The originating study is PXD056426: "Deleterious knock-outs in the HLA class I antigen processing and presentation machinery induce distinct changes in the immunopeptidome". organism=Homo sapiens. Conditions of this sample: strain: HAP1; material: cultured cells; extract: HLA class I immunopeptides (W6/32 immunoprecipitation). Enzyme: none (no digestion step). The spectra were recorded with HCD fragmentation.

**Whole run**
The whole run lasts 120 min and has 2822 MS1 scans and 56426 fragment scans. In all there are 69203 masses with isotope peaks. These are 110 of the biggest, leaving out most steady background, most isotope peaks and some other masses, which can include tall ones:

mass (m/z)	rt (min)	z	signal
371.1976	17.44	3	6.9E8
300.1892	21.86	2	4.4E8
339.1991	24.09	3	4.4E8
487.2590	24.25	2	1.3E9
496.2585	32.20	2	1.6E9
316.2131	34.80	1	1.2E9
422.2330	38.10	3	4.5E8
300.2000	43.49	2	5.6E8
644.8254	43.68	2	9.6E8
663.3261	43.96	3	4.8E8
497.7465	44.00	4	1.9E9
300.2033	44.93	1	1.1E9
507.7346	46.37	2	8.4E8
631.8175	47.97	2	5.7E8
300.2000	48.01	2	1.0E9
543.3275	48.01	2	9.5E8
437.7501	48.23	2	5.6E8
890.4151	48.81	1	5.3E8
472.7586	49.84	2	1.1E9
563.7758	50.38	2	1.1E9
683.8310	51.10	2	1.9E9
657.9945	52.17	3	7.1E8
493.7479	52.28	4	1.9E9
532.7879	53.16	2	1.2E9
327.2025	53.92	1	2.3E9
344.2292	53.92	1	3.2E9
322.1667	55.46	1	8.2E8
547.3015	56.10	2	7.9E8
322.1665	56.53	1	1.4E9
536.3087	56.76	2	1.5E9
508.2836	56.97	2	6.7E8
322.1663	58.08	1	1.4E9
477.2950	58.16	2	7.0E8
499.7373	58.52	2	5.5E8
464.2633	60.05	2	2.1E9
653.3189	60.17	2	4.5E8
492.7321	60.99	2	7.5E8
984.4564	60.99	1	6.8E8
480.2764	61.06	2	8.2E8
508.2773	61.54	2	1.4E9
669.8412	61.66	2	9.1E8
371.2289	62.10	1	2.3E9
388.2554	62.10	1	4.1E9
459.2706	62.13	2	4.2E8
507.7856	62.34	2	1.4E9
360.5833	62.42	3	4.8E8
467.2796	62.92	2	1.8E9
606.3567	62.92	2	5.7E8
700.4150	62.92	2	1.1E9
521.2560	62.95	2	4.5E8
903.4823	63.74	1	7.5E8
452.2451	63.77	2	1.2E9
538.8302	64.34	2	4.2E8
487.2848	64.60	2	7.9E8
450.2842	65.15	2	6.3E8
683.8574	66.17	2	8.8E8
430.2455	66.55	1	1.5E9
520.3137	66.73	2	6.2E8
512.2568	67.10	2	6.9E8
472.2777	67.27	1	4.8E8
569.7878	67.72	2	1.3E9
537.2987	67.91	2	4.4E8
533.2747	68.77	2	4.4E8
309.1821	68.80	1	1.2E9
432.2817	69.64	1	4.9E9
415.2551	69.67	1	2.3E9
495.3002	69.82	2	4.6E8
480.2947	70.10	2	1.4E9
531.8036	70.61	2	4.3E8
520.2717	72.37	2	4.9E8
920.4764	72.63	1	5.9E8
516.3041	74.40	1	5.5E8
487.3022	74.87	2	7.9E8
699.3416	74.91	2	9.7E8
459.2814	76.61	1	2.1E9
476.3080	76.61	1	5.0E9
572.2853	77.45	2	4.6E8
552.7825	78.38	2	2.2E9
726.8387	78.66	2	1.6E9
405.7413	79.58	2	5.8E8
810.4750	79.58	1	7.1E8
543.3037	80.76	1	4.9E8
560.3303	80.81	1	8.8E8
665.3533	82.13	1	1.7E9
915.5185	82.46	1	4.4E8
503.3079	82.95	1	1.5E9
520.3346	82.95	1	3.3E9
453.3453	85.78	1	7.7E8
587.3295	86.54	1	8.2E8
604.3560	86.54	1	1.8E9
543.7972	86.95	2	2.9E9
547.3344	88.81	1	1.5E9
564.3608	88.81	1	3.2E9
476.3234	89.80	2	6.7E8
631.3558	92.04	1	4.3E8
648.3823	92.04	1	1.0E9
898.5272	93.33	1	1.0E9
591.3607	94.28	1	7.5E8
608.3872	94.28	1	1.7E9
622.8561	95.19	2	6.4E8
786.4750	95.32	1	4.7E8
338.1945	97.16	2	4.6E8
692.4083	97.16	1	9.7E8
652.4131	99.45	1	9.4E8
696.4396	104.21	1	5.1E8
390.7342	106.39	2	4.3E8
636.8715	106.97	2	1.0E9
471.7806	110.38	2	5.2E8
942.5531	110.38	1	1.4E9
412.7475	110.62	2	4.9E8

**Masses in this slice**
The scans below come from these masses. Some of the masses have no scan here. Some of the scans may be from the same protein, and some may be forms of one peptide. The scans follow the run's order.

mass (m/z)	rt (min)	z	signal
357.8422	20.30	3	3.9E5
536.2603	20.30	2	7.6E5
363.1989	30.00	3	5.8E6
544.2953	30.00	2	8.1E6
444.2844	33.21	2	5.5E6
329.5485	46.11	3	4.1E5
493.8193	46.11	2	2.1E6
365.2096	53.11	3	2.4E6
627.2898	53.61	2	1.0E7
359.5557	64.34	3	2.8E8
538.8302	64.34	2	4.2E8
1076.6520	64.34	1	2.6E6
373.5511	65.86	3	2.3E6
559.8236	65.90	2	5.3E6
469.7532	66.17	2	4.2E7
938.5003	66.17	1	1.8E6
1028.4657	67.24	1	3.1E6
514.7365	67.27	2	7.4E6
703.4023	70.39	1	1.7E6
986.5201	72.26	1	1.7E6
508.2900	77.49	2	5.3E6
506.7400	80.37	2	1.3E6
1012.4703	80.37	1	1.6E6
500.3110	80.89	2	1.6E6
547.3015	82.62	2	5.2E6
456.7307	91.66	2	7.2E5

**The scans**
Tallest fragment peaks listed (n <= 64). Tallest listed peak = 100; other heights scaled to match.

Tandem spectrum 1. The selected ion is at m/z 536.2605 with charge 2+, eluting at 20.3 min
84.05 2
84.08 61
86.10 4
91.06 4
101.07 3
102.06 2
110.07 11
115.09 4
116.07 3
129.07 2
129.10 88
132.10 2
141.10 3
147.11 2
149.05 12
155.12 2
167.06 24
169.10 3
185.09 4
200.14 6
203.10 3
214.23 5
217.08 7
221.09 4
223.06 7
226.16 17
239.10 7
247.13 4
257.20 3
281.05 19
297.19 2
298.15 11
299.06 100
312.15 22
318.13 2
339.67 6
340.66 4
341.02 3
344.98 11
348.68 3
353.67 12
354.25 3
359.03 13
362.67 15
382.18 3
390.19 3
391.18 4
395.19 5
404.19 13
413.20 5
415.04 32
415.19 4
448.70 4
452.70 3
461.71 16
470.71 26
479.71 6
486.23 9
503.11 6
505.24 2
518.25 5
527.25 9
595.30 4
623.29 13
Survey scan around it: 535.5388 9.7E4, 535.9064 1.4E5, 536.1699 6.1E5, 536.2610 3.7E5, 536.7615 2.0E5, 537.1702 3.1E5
Interpretation: REEAHTTDL
Confidence: 99%
Lower-ranked matches: none in contention
From: Cortactin-binding protein 2 (CTTNBP2, Q8WZ74)
Peak labels:
84.05	immonium E-H2O
86.10	immonium L/I
102.06	immonium E
110.07	immonium H
132.10	y1
247.13	y2
312.15	b5++
318.13	internal TTD
353.67	b6-H2O++
362.67	b6++
404.19	b7-H2O++
413.20	b7++
415.19	b3
461.71	b8-H2O++
470.71	b8++
486.23	b4
527.25	parent-H2O++
595.30	a5
623.29	b5

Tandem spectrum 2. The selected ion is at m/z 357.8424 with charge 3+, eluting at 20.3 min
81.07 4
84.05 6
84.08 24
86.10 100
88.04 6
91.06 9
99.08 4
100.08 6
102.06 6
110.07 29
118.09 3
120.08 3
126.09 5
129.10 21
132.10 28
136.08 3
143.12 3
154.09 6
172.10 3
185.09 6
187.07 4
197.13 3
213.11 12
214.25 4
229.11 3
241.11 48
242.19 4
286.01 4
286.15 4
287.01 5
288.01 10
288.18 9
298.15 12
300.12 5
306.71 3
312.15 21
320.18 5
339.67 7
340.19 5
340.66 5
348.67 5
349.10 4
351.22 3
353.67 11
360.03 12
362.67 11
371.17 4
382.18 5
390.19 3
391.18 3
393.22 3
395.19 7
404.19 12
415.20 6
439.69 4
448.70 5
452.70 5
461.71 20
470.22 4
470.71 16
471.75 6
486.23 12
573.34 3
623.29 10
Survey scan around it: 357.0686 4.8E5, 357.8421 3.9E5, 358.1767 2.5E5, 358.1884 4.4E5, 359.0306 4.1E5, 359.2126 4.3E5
Same neutral mass as scan 1, at another charge and at about the same time. The peaks in common include that scan's b3, b4, b5, b5++, b6++, b8++ and y1.
Interpretation: REEAHTTDL
Confidence: 99%
Lower-ranked matches: none in contention
From: Cortactin-binding protein 2 (CTTNBP2, Q8WZ74)
Peak labels:
84.05	immonium E-H2O
86.10	immonium L/I
88.04	immonium D
102.06	immonium E
110.07	immonium H
132.10	y1
286.15	b2
312.15	b5++
353.67	b6-H2O++
362.67	b6++
404.19	b7-H2O++
415.20	b3
461.71	b8-H2O++
470.71	b8++
486.23	b4
623.29	b5

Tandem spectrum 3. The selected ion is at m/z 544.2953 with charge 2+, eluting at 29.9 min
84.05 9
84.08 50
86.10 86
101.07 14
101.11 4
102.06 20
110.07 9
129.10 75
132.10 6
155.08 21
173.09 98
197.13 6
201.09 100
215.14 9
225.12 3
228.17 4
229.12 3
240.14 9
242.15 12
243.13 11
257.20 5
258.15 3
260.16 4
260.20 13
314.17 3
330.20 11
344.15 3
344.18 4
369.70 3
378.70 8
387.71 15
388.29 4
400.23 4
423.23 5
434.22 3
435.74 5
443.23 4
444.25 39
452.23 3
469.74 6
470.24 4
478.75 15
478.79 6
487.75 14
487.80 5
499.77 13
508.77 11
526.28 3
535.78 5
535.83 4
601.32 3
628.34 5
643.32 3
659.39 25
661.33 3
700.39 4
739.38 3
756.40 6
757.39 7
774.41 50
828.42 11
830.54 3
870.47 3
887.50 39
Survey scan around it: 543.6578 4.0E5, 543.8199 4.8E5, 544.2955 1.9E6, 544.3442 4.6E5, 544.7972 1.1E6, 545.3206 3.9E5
Interpretation: AEIDDRKQL
Confidence: 99%
Lower-ranked matches: none in contention
From: Regulation of nuclear pre-mRNA domain-containing protein 1A (RPRD1A, Q96P16)
Peak labels:
84.05	immonium E-H2O
84.08	immonium K-NH3
86.10	immonium L/I
101.07	immonium Q
101.11	immonium K
102.06	immonium E
132.10	y1
173.09	a2
201.09	b2
229.12	internal ID
242.15	y2-H2O
243.13	y2-NH3
260.16	y2
314.17	b3
330.20	y5++
344.15	internal IDD
378.70	y6-H2O++
387.71	y6++
400.23	internal DRK
435.74	y7-NH3++
444.25	y7++
469.74	b8-H2O++
470.24	b8-NH3++
478.75	b8++
499.77	y8-H2O++
508.77	y8++
535.78	parent-NH3++
659.39	y5
756.40	y6-H2O
757.39	y6-NH3
774.41	y6
828.42	b7
870.47	y7-NH3
887.50	y7

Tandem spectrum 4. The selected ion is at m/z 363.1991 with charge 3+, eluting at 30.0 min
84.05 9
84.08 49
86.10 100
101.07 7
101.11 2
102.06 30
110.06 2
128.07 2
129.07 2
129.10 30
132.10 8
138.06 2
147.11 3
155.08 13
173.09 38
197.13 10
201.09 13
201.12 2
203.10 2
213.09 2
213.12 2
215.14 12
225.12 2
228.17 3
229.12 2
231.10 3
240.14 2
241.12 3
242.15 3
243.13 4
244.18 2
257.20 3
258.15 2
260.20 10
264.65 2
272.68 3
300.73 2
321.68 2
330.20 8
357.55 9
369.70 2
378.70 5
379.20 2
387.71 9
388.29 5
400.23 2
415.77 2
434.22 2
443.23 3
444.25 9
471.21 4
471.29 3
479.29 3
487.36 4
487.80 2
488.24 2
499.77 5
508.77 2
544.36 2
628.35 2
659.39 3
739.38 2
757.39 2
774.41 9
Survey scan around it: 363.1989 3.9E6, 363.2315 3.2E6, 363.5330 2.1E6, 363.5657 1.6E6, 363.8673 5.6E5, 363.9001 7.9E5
Same neutral mass as scan 3, at another charge and at about the same time. Recurring here: that scan's b2, y1, y5, y5++, y6, y6++, y7++ and y8++.
Interpretation: AEIDDRKQL
Confidence: 99%
Lower-ranked matches: none in contention
From: Regulation of nuclear pre-mRNA domain-containing protein 1A (RPRD1A, Q96P16)
Peak labels:
84.05	immonium E-H2O
84.08	immonium K-NH3
86.10	immonium L/I
101.07	immonium Q
101.11	immonium K
102.06	immonium E
132.10	y1
173.09	a2
201.09	b2
201.12	internal ID-CO
229.12	internal ID
242.15	y2-H2O
243.13	y2-NH3
272.68	y4++
321.68	y5-NH3++
330.20	y5++
378.70	y6-H2O++
379.20	y6-NH3++
387.71	y6++
400.23	internal DRK
444.25	y7++
499.77	y8-H2O++
508.77	y8++
544.36	y4
659.39	y5
757.39	y6-NH3
774.41	y6

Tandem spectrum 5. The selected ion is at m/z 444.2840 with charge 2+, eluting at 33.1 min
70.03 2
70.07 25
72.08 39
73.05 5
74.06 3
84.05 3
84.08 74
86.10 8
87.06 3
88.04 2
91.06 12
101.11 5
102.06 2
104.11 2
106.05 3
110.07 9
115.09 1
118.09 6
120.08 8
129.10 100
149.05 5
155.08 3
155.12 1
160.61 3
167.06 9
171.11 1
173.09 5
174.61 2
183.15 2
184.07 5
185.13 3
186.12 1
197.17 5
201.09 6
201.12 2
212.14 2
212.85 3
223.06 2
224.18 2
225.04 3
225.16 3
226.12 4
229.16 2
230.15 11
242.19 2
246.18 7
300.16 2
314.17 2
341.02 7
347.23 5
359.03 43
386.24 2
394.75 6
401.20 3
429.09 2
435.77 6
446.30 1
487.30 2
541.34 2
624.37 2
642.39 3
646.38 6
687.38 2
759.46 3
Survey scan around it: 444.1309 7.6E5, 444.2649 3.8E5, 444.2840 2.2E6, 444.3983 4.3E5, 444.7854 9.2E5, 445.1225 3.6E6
Interpretation: KLAEVTKV
Confidence: 99%
Lower-ranked matches: none in contention
From: Ribonucleoside-diphosphate reductase large subunit (RRM1, P23921)
Peak labels:
72.08	immonium V
74.06	immonium T
84.05	immonium E-H2O
84.08	immonium K-NH3
86.10	immonium L/I
101.11	a1
102.06	immonium E
118.09	y1
224.18	b2-H2O
225.16	b2-NH3
229.16	y2-NH3
242.19	b2
246.18	y2
300.16	internal AEV
314.17	internal LAE
347.23	y3
401.20	internal AEVT
435.77	parent-NH3++
446.30	y4
541.34	b5
624.37	b6-H2O
642.39	b6
646.38	y6
759.46	y7

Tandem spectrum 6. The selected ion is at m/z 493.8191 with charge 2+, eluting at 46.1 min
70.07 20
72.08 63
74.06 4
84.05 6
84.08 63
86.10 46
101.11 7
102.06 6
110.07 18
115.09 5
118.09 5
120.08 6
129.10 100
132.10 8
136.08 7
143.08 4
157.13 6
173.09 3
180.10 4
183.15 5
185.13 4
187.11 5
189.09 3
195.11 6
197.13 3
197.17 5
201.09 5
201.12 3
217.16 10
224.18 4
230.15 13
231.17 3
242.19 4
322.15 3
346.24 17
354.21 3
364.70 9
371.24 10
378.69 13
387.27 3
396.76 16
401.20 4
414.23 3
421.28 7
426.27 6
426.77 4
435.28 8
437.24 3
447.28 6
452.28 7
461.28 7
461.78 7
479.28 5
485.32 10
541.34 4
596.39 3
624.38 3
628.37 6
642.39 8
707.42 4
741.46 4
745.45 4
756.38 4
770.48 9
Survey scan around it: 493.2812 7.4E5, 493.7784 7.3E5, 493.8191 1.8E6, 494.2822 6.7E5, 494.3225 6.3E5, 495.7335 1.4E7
Relative to scan 5, this peptide measures about 99.07 Da heavier. Shared peaks include scan 5's b2, b5, b6 and y1. Shifted by that mass: that scan's y6 to 745.45 (y7 here).
Interpretation: KLAEVTKVV
Confidence: 99%
Lower-ranked matches: none in contention
From: Ribonucleoside-diphosphate reductase large subunit (RRM1, P23921)
Peak labels:
72.08	immonium V
74.06	immonium T
84.05	immonium E-H2O
84.08	immonium K-NH3
86.10	immonium L/I
101.11	a1
102.06	immonium E
118.09	y1
217.16	y2
224.18	b2-H2O
242.19	b2
401.20	internal AEVT
426.27	b8-H2O++
426.77	b8-NH3++
435.28	b8++
541.34	b5
624.38	b6-H2O
642.39	b6
745.45	y7
770.48	b7

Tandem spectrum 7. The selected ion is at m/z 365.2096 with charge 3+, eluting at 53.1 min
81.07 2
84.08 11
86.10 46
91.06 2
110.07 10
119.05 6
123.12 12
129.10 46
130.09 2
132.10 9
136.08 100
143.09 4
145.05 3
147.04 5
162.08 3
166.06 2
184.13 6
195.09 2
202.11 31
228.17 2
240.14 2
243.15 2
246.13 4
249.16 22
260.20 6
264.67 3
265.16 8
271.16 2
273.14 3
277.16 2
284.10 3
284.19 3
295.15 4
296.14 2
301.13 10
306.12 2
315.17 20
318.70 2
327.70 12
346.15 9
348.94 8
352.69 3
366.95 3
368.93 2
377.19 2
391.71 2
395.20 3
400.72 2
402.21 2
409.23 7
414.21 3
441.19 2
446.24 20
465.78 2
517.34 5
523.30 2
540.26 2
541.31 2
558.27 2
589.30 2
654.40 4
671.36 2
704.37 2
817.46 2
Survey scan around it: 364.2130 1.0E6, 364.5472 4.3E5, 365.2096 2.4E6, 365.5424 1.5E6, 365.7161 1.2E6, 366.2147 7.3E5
Interpretation: YIYHGTVKL
Confidence: 99%
Lower-ranked matches: none in contention
From: Kelch repeat and BTB domain-containing protein 4 (KBTBD4, Q9NVX7)
Peak labels:
84.08	immonium K-NH3
86.10	immonium L/I
110.07	immonium H
132.10	y1
136.08	immonium Y
195.09	internal HG
228.17	internal VK
249.16	a2
260.20	y2
273.14	internal YH-CO
277.16	b2
296.14	internal HGT
301.13	internal YH
318.70	y6-H2O++
327.70	y6++
395.20	internal HGTV
400.72	y7-NH3++
409.23	y7++
414.21	internal IYH
465.78	y8++
517.34	y5
654.40	y6
817.46	y7

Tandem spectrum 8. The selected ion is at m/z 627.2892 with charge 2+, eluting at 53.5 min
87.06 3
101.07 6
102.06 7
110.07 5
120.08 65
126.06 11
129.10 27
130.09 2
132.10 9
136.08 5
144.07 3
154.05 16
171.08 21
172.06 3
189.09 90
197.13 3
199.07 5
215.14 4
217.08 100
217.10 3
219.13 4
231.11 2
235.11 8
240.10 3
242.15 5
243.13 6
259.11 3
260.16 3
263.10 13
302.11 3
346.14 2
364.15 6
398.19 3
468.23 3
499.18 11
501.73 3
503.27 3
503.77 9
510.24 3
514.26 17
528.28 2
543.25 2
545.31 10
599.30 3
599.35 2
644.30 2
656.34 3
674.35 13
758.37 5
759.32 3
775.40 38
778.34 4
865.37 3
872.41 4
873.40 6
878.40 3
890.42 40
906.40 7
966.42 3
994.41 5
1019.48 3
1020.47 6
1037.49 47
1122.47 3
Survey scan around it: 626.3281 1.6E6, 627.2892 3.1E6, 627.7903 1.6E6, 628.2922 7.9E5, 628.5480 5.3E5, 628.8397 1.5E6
Interpretation: SEFDTEREQL
Confidence: 99%
Lower-ranked matches: none in contention
From: Cortactin-binding protein 2 (CTTNBP2, Q8WZ74)
Peak labels:
101.07	immonium Q
102.06	immonium E
120.08	immonium F
132.10	y1
189.09	a2
199.07	b2-H2O
217.08	b2
235.11	internal FD-CO
242.15	y2-H2O
243.13	y2-NH3
260.16	y2
263.10	internal FD
346.14	b3-H2O
364.15	b3
510.24	y8-H2O++
528.28	y4-NH3
543.25	internal EREQ
545.31	y4
656.34	y5-H2O
674.35	y5
758.37	y6-NH3
775.40	y6
865.37	b7
872.41	y7-H2O
873.40	y7-NH3
890.42	y7
966.42	a8
994.41	b8
1019.48	y8-H2O
1020.47	y8-NH3
1037.49	y8
1122.47	b9

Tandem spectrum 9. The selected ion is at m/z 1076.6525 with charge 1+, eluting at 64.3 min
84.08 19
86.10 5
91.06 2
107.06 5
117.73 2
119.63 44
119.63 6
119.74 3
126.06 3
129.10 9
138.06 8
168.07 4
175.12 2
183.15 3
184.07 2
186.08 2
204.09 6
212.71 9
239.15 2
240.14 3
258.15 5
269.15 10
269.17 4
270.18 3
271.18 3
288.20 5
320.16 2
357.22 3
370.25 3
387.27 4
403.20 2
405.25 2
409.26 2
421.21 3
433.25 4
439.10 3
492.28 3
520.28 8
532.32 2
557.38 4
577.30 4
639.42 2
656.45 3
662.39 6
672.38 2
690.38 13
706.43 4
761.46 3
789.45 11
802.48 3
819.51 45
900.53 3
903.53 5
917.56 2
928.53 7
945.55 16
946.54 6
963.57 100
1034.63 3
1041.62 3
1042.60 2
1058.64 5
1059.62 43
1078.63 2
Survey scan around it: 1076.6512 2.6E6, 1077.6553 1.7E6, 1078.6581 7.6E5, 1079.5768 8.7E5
Interpretation: KEYVGIVRL
Confidence: 99%
Lower-ranked matches: none in contention
From: H/ACA ribonucleoprotein complex subunit DKC1 (DKC1, O60832)
Peak labels:
84.08	immonium K-NH3
86.10	immonium L/I
258.15	b2
270.18	internal VGI
288.20	y2
320.16	internal YVG
387.27	y3
421.21	b3
433.25	internal YVGI
492.28	a4
520.28	b4
557.38	y5
577.30	b5
639.42	y6-NH3
656.45	y6
662.39	a6
672.38	b6-H2O
690.38	b6
761.46	a7
789.45	b7
802.48	y7-NH3
819.51	y7
917.56	a8
928.53	b8-NH3
945.55	b8
1058.64	parent-H2O
1059.62	parent-NH3

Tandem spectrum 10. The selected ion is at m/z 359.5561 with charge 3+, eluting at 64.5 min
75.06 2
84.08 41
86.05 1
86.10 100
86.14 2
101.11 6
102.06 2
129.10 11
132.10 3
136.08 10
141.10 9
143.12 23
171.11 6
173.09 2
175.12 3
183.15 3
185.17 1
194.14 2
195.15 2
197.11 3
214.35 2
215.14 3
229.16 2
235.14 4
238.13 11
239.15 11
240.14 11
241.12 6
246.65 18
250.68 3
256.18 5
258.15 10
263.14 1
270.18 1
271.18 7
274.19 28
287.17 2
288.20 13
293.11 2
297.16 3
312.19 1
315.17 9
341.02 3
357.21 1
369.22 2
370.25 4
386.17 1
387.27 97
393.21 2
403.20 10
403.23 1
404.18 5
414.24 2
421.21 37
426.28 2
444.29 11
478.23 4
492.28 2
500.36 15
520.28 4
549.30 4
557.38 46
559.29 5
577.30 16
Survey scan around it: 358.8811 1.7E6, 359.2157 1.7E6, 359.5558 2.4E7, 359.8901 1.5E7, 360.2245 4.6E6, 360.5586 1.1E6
Same neutral mass as scan 9, in a different charge state and at about the same time. Shared peaks include that scan's b2, b3, b4, b5, y2, y3 and y5.
Interpretation: KEYVGIVRL
Confidence: 99%
Lower-ranked matches: none in contention
From: H/ACA ribonucleoprotein complex subunit DKC1 (DKC1, O60832)
Peak labels:
84.08	immonium K-NH3
86.10	immonium L/I
101.11	a1
102.06	immonium E
132.10	y1
136.08	immonium Y
143.12	internal GI-CO
171.11	internal GI
194.14	y3++
235.14	internal YV-CO
240.14	b2-H2O
241.12	b2-NH3
250.68	y4++
256.18	internal VR
258.15	b2
263.14	internal YV
270.18	internal VGI
271.18	y2-NH3
288.20	y2
293.11	internal EY
370.25	y3-NH3
387.27	y3
393.21	a3
403.20	b3-H2O
404.18	b3-NH3
421.21	b3
426.28	internal GIVR
492.28	a4
500.36	y4
520.28	b4
549.30	a5
557.38	y5
559.29	b5-H2O
577.30	b5

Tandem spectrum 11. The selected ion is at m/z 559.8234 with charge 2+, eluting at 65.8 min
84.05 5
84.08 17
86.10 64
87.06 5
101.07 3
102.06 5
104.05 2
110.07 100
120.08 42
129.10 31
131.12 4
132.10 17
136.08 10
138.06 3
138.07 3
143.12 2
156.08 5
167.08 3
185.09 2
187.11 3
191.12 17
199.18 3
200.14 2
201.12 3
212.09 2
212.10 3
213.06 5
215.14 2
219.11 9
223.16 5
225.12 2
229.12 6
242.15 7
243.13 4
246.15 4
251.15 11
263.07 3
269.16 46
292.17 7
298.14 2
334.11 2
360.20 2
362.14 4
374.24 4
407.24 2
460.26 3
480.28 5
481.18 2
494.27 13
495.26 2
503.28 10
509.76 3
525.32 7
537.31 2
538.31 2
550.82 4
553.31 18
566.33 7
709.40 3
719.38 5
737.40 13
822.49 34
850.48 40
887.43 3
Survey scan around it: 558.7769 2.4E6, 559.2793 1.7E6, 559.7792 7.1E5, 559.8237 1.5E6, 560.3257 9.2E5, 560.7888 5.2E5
Interpretation: REAPVPSLHL
Confidence: 90%
Lower-ranked matches: none in contention
From: Adipose-secreted signaling protein (ADISSP, Q9GZN8)
Peak labels:
84.05	immonium E-H2O
86.10	immonium L/I
102.06	immonium E
110.07	immonium H
132.10	y1
167.08	internal PS-H2O
185.09	internal PS
201.12	internal SL
251.15	y2-H2O
269.16	y2
298.14	internal EAP
360.20	b7-H2O++
494.27	b9++
525.32	a5
550.82	parent-H2O++
553.31	b5
566.33	y5
709.40	a7
719.38	b7-H2O
737.40	b7
822.49	a8
850.48	b8

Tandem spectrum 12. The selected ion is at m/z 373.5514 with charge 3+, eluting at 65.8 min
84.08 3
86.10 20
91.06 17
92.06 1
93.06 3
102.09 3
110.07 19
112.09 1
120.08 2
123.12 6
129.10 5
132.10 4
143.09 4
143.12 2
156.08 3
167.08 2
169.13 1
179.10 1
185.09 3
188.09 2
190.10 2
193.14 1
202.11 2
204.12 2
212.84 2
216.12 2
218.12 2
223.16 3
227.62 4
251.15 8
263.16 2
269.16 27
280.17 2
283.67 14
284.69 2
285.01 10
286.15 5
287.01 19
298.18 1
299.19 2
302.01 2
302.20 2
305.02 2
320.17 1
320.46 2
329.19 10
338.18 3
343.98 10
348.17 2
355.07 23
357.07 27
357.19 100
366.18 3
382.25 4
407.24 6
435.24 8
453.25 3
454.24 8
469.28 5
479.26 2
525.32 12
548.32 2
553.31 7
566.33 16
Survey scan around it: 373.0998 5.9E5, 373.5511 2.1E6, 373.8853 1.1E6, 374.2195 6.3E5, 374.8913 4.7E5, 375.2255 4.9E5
The same neutral mass as scan 11, in a different charge state and at about the same time. Shared peaks include that scan's b5, y1, y2 and y5.
Interpretation: REAPVPSLHL
Confidence: 99%
Lower-ranked matches: none in contention
From: Adipose-secreted signaling protein (ADISSP, Q9GZN8)
Peak labels:
86.10	immonium L/I
110.07	immonium H
112.09	immonium R-NH3
132.10	y1
167.08	internal PS-H2O
179.10	b3++
185.09	internal PS
227.62	b4++
251.15	y2-H2O
269.16	y2
280.17	internal PSL-H2O
283.67	y5++
286.15	b2
298.18	internal PSL
320.17	internal SLH-H2O
329.19	a3
338.18	internal SLH
357.19	b3
382.25	y3
435.24	internal PSLH
454.24	b4
469.28	y4
525.32	a5
548.32	y5-H2O
553.31	b5
566.33	y5

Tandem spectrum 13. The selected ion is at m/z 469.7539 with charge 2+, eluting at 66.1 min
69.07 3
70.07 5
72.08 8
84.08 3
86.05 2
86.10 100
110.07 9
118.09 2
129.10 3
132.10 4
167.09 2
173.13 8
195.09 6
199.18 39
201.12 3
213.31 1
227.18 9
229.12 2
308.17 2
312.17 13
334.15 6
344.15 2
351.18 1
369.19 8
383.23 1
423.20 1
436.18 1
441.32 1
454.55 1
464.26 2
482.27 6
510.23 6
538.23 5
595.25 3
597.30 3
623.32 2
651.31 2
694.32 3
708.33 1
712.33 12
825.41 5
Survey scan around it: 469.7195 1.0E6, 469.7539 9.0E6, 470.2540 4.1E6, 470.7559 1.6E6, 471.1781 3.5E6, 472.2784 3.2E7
Interpretation: ILDDIGHGV
Confidence: 99%
Lower-ranked matches: none in contention
From: Abl interactor 2 (ABI2, Q9NYB9)
Peak labels:
72.08	immonium V
86.10	immonium L/I
110.07	immonium H
118.09	y1
167.09	internal GH-CO
195.09	internal GH
199.18	a2
201.12	internal LD-CO
227.18	b2
229.12	internal LD
308.17	internal IGH
312.17	y3
344.15	internal LDD
351.18	y4-H2O
369.19	y4
423.20	internal DIGH
482.27	y5
597.30	y6
694.32	y7-H2O
712.33	y7
825.41	y8

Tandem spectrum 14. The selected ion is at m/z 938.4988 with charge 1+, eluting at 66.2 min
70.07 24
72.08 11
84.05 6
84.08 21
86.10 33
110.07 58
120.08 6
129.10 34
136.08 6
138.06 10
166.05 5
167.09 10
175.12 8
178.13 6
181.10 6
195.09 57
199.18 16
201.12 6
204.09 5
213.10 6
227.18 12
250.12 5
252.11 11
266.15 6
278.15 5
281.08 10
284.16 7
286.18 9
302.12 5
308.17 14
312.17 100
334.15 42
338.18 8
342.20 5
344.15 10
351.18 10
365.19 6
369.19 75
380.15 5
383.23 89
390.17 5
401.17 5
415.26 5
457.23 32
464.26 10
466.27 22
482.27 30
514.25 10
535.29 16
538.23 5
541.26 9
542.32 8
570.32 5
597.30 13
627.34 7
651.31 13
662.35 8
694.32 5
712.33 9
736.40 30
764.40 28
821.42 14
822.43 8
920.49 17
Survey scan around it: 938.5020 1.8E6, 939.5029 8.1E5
The same neutral mass as scan 13, in a different charge state and at about the same time. The peaks in common include that scan's b2, y3, y4, y5, y6 and y7.
Interpretation: ILDDIGHGV
Confidence: 99%
Lower-ranked matches: none in contention
From: Abl interactor 2 (ABI2, Q9NYB9)
Peak labels:
72.08	immonium V
86.10	immonium L/I
110.07	immonium H
167.09	internal GH-CO
195.09	internal GH
199.18	a2
227.18	b2
252.11	internal GHG
308.17	internal IGH
312.17	y3
342.20	b3
344.15	internal LDD
351.18	y4-H2O
365.19	internal IGHG
369.19	y4
401.17	internal DDIG
457.23	b4
482.27	y5
542.32	a5
570.32	b5
597.30	y6
627.34	b6
694.32	y7-H2O
712.33	y7
736.40	a7
764.40	b7
821.42	b8
920.49	parent-H2O

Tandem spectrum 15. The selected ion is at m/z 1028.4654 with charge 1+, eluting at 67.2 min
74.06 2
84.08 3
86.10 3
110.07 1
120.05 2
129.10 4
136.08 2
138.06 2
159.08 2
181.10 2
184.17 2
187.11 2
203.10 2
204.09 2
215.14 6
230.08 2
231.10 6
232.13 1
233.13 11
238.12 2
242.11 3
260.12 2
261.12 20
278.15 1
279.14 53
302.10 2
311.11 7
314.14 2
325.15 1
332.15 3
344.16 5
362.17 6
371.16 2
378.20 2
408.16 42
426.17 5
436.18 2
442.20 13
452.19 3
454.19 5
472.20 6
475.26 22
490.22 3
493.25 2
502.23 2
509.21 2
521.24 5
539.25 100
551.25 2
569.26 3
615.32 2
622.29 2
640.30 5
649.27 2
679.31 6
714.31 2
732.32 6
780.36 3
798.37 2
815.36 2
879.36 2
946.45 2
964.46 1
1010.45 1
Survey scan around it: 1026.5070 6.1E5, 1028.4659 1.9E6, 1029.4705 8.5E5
Interpretation: TETGTPYM[Oxidation]L
Confidence: 99%
Lower-ranked matches: none in contention
From: Ribonucleoside-diphosphate reductase large subunit (RRM1, P23921)
Peak labels:
74.06	a1
86.10	immonium L/I
136.08	immonium Y
159.08	internal TG
203.10	a2
215.14	y2-CH4SO
231.10	b2
233.13	internal PY-CO
242.11	internal TGT-H2O
260.12	internal TGT
261.12	internal PY
279.14	y2
311.11	internal YM[Oxidation]
332.15	b3
344.16	internal TPY-H2O
362.17	internal TPY
371.16	b4-H2O
378.20	y3-CH4SO
408.16	internal PYM[Oxidation]
442.20	y3
472.20	b5-H2O
475.26	y4-CH4SO
490.22	b5
509.21	internal TPYM[Oxidation]
521.24	y4-H2O
539.25	y4
569.26	b6-H2O
622.29	y5-H2O
640.30	y5
679.31	y6-H2O
732.32	b7-H2O
780.36	y7-H2O
798.37	y7
879.36	b8-H2O
964.46	parent-CH4SO
1010.45	parent-H2O

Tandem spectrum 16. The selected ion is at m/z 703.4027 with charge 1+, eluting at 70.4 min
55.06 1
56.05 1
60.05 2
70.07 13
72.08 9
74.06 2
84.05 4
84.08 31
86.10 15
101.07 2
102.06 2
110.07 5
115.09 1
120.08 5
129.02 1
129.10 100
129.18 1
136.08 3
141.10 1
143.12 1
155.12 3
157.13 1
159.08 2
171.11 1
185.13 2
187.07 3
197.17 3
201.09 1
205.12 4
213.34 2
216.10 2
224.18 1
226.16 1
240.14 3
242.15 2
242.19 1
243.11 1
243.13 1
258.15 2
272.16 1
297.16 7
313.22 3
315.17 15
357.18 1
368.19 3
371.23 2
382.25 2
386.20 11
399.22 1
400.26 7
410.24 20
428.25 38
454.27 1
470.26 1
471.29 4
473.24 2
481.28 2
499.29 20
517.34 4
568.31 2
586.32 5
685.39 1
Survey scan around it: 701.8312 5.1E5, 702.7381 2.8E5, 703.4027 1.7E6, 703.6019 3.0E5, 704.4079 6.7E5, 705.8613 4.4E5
Interpretation: GEKIASV
Confidence: 75%
Lower-ranked matches: GEKAISV, 5%
Peak labels (top candidate):
60.05	immonium S
72.08	immonium V
84.05	immonium E-H2O
84.08	immonium K-NH3
86.10	immonium L/I
102.06	immonium E
159.08	a2
187.07	b2
205.12	y2
258.15	y3-H2O
272.16	internal IAS
313.22	internal KIA
315.17	b3
371.23	y4-H2O
400.26	a4
410.24	b4-H2O
428.25	b4
471.29	a5
481.28	b5-H2O
499.29	b5
517.34	y5
568.31	b6-H2O
586.32	b6
685.39	parent-H2O

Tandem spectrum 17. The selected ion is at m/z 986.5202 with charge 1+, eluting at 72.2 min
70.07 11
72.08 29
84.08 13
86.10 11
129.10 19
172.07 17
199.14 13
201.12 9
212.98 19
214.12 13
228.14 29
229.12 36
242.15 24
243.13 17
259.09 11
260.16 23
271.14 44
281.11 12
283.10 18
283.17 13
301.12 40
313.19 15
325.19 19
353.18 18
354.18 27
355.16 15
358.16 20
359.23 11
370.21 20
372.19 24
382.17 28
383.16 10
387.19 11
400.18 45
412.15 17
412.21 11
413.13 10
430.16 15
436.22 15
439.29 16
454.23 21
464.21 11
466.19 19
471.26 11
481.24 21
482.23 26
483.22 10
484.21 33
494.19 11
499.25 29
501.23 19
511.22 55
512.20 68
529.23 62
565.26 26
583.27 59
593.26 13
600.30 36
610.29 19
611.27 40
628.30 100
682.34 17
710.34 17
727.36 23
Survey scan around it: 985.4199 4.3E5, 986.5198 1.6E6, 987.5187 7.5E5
Interpretation: VEEGNVVQL
Confidence: 70%
Lower-ranked matches: AEGAAEVVQI, 25%
From: Diacylglycerol kinase zeta (DGKZ, Q13574), if the peptide is right
Peak labels (top candidate):
72.08	immonium V
86.10	immonium L/I
201.12	a2
229.12	b2
242.15	y2-H2O
260.16	y2
271.14	internal GNV
283.10	internal EGN-H2O
301.12	internal EGN
313.19	internal NVV
358.16	b3
359.23	y3
370.21	internal GNVV
400.18	internal EGNV
430.16	internal EEGN
501.23	a5
511.22	b5-H2O
512.20	b5-NH3
529.23	b5
600.30	a6
610.29	b6-H2O
611.27	b6-NH3
628.30	b6
710.34	b7-NH3
727.36	b7

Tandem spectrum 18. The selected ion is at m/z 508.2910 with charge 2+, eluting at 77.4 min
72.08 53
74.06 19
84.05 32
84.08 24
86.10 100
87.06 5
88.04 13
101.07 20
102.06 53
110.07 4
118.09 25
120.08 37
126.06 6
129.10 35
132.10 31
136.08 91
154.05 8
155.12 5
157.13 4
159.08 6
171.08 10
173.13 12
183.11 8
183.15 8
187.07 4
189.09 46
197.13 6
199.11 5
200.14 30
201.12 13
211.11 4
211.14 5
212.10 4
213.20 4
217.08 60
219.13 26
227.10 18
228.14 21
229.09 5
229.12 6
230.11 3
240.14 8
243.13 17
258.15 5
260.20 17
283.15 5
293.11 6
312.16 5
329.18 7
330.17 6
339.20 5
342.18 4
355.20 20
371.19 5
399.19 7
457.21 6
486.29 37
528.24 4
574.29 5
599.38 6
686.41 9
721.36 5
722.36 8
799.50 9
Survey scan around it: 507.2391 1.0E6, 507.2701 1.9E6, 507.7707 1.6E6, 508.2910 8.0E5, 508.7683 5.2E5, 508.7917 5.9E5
Interpretation: SELSLPEKL
Confidence: 99%
Lower-ranked matches: none in contention
From: Phosphatidate phosphatase LPIN3 (LPIN3, Q9BQK8)
Peak labels:
84.05	immonium E-H2O
84.08	immonium K-NH3
86.10	immonium L/I
102.06	immonium E
132.10	y1
189.09	a2
217.08	b2
260.20	y2
312.16	b3-H2O
330.17	b3
355.20	internal PEK
399.19	b4-H2O
486.29	y4
599.38	y5
686.41	y6
799.50	y7

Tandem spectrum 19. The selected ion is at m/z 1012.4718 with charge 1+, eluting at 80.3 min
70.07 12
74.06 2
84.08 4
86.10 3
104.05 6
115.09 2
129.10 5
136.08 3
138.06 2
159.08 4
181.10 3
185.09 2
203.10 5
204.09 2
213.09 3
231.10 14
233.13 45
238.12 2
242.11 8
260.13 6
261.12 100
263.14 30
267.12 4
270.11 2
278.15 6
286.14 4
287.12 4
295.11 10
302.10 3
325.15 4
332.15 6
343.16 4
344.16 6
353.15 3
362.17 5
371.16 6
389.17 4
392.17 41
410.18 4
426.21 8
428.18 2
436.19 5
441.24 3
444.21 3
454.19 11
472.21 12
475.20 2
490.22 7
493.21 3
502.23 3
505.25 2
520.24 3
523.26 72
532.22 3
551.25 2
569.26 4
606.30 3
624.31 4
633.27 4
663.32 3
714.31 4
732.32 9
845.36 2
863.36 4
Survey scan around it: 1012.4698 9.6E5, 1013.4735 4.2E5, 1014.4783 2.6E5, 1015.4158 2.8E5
Compared with scan 15, this peptide measures about 15.99 Da lighter. Recurring here: scan 15's b2, b3 and b5. Shifted by that mass: scan 15's y2 to 263.14, y3 to 426.21, y4 to 523.26, y5 to 624.31.
Interpretation: TETGTPYML
Confidence: 99%
Lower-ranked matches: none in contention
From: Ribonucleoside-diphosphate reductase large subunit (RRM1, P23921)
Peak labels:
70.07	immonium P
74.06	a1
86.10	immonium L/I
104.05	immonium M
136.08	immonium Y
203.10	a2
231.10	b2
242.11	internal TGT-H2O
260.13	internal TGT
263.14	y2
332.15	b3
344.16	internal TPY-H2O
362.17	internal TPY
371.16	b4-H2O
389.17	b4
392.17	internal PYM
426.21	y3
472.21	b5-H2O
490.22	b5
493.21	internal TPYM
505.25	y4-H2O
523.26	y4
569.26	b6-H2O
606.30	y5-H2O
624.31	y5
663.32	y6-H2O
732.32	b7-H2O
863.36	b8-H2O

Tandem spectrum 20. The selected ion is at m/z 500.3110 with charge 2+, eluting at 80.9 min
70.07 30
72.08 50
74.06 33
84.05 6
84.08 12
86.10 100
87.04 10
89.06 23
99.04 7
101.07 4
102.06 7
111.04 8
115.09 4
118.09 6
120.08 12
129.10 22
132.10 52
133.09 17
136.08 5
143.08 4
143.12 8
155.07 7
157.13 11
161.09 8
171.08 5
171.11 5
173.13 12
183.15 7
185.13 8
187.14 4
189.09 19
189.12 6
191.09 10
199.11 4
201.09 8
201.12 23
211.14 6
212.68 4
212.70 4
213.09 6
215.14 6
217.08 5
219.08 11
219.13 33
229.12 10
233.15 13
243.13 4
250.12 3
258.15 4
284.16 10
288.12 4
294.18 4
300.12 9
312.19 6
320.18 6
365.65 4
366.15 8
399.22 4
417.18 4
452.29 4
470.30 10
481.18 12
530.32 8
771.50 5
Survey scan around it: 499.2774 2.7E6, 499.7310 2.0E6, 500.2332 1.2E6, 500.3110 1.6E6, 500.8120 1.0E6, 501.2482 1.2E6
Interpretation: VEKLPITSL
Confidence: 99%
Lower-ranked matches: none in contention
From: Phosphatidylinositol-3,5-bisphosphate 3-phosphatase MTMR8 (MTMR8, Q96EF0)
Peak labels:
70.07	immonium P
72.08	immonium V
74.06	immonium T
84.05	immonium E-H2O
84.08	immonium K-NH3
86.10	immonium L/I
102.06	immonium E
132.10	y1
161.09	internal TS-CO
171.08	internal TS-H2O
183.15	internal LP-CO
187.14	internal IT-CO
189.09	internal TS
201.12	a2
211.14	internal LP
215.14	internal IT
219.13	y2
229.12	b2
258.15	internal EK
294.18	internal PIT-H2O
312.19	internal PIT
320.18	y3
399.22	internal PITS
452.29	b4-H2O
470.30	b4
530.32	y5
771.50	y7

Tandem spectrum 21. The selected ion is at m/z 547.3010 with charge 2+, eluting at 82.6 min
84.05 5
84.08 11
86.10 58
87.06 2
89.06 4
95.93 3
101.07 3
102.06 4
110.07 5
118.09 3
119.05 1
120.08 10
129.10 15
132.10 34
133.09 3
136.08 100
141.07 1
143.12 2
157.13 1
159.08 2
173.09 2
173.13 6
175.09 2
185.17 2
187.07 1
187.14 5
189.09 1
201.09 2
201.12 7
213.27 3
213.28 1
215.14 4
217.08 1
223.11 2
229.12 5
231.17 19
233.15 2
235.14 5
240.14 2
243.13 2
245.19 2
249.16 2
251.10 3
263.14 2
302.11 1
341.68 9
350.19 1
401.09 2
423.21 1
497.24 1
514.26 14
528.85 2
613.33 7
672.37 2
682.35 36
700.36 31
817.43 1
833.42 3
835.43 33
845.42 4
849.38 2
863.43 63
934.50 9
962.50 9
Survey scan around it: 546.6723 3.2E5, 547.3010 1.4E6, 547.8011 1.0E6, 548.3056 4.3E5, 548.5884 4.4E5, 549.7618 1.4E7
Interpretation: RELDVSYVL
Confidence: 99%
Lower-ranked matches: none in contention
From: Dolichyl-diphosphooligosaccharide--protein glycosyltransferase subunit STT3A (STT3A, P46977)
Peak labels:
84.05	immonium E-H2O
86.10	immonium L/I
102.06	immonium E
132.10	y1
136.08	immonium Y
201.12	internal LD-CO
215.14	internal EL-CO
223.11	internal SY-CO
229.12	internal LD
231.17	y2
235.14	internal YV-CO
243.13	internal EL
251.10	internal SY
263.14	internal YV
341.68	b6-H2O++
423.21	b7-H2O++
497.24	b4-NH3
514.26	b4
613.33	b5
672.37	a6
682.35	b6-H2O
700.36	b6
835.43	a7
845.42	b7-H2O
863.43	b7
934.50	a8
962.50	b8

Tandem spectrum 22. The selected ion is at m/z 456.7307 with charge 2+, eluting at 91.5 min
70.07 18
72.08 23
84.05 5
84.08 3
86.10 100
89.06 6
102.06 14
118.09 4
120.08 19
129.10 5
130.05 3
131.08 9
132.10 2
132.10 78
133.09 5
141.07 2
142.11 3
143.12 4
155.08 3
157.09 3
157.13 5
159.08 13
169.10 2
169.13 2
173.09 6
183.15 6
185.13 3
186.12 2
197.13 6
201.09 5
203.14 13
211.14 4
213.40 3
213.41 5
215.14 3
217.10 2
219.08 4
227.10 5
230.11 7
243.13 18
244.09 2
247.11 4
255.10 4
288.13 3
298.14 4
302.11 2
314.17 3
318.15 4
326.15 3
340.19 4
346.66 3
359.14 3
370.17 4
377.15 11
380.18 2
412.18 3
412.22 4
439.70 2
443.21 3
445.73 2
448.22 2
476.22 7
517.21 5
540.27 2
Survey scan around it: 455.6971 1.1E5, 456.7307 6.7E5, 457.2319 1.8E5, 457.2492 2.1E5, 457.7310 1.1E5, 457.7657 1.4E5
Interpretation: SAAM[Oxidation]VFSAL
Confidence: 90%
Lower-ranked matches: none in contention
From: V-type proton ATPase 16 kDa proteolipid subunit c (ATP6V0C, P27449)
Peak labels:
72.08	immonium V
86.10	immonium L/I
120.08	immonium F
131.08	a2
132.10	y1
141.07	b2-H2O
159.08	b2
185.13	y2-H2O
203.14	y2
219.08	internal AM[Oxidation]
230.11	b3
247.11	internal M[Oxidation]V
318.15	internal AM[Oxidation]V
359.14	b4-H2O
377.15	b4
412.22	b5-CH4SO
448.22	a5
476.22	b5

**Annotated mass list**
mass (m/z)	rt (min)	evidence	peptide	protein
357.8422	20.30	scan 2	REEAHTTDL	CTTNBP2
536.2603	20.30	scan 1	REEAHTTDL	CTTNBP2
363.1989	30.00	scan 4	AEIDDRKQL	RPRD1A
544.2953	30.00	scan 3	AEIDDRKQL	RPRD1A
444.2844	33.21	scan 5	KLAEVTKV	RRM1
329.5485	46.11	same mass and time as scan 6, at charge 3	KLAEVTKVV	RRM1
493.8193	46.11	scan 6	KLAEVTKVV	RRM1
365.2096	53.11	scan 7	YIYHGTVKL	KBTBD4
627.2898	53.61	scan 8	SEFDTEREQL	CTTNBP2
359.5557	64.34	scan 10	KEYVGIVRL	DKC1
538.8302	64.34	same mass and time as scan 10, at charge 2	KEYVGIVRL	DKC1
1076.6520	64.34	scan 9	KEYVGIVRL	DKC1
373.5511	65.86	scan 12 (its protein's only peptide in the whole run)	REAPVPSLHL	ADISSP (rests on one peptide)
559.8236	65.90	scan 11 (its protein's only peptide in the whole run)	REAPVPSLHL	ADISSP (rests on one peptide)
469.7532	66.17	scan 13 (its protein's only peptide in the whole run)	ILDDIGHGV	ABI2 (rests on one peptide)
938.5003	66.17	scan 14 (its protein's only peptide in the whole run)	ILDDIGHGV	ABI2 (rests on one peptide)
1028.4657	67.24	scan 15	TETGTPYM[Oxidation]L	RRM1
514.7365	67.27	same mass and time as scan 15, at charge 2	TETGTPYM[Oxidation]L	RRM1
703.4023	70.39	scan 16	GEKIASV (uncertain)	-
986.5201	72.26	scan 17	VEEGNVVQL (uncertain)	DGKZ, if the peptide is right
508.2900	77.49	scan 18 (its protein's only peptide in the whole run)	SELSLPEKL	LPIN3 (rests on one peptide)
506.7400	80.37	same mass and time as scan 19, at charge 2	TETGTPYML	RRM1
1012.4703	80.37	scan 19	TETGTPYML	RRM1
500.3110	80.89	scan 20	VEKLPITSL	MTMR8
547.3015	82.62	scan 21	RELDVSYVL	STT3A
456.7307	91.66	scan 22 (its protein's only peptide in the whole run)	SAAM[Oxidation]VFSAL	ATP6V0C (rests on one peptide)

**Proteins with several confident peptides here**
- Scans 1, 2 and 8: 2 peptides of Cortactin-binding protein 2 (CTTNBP2, Q8WZ74). These scans cover residues 232-241 and 247-255 of its 1663 residues.
- Scans 5, 6, 15 and 19: 3 peptides of Ribonucleoside-diphosphate reductase large subunit (RRM1, P23921). These scans cover residues 398-406 and 465-473 of its 792 residues.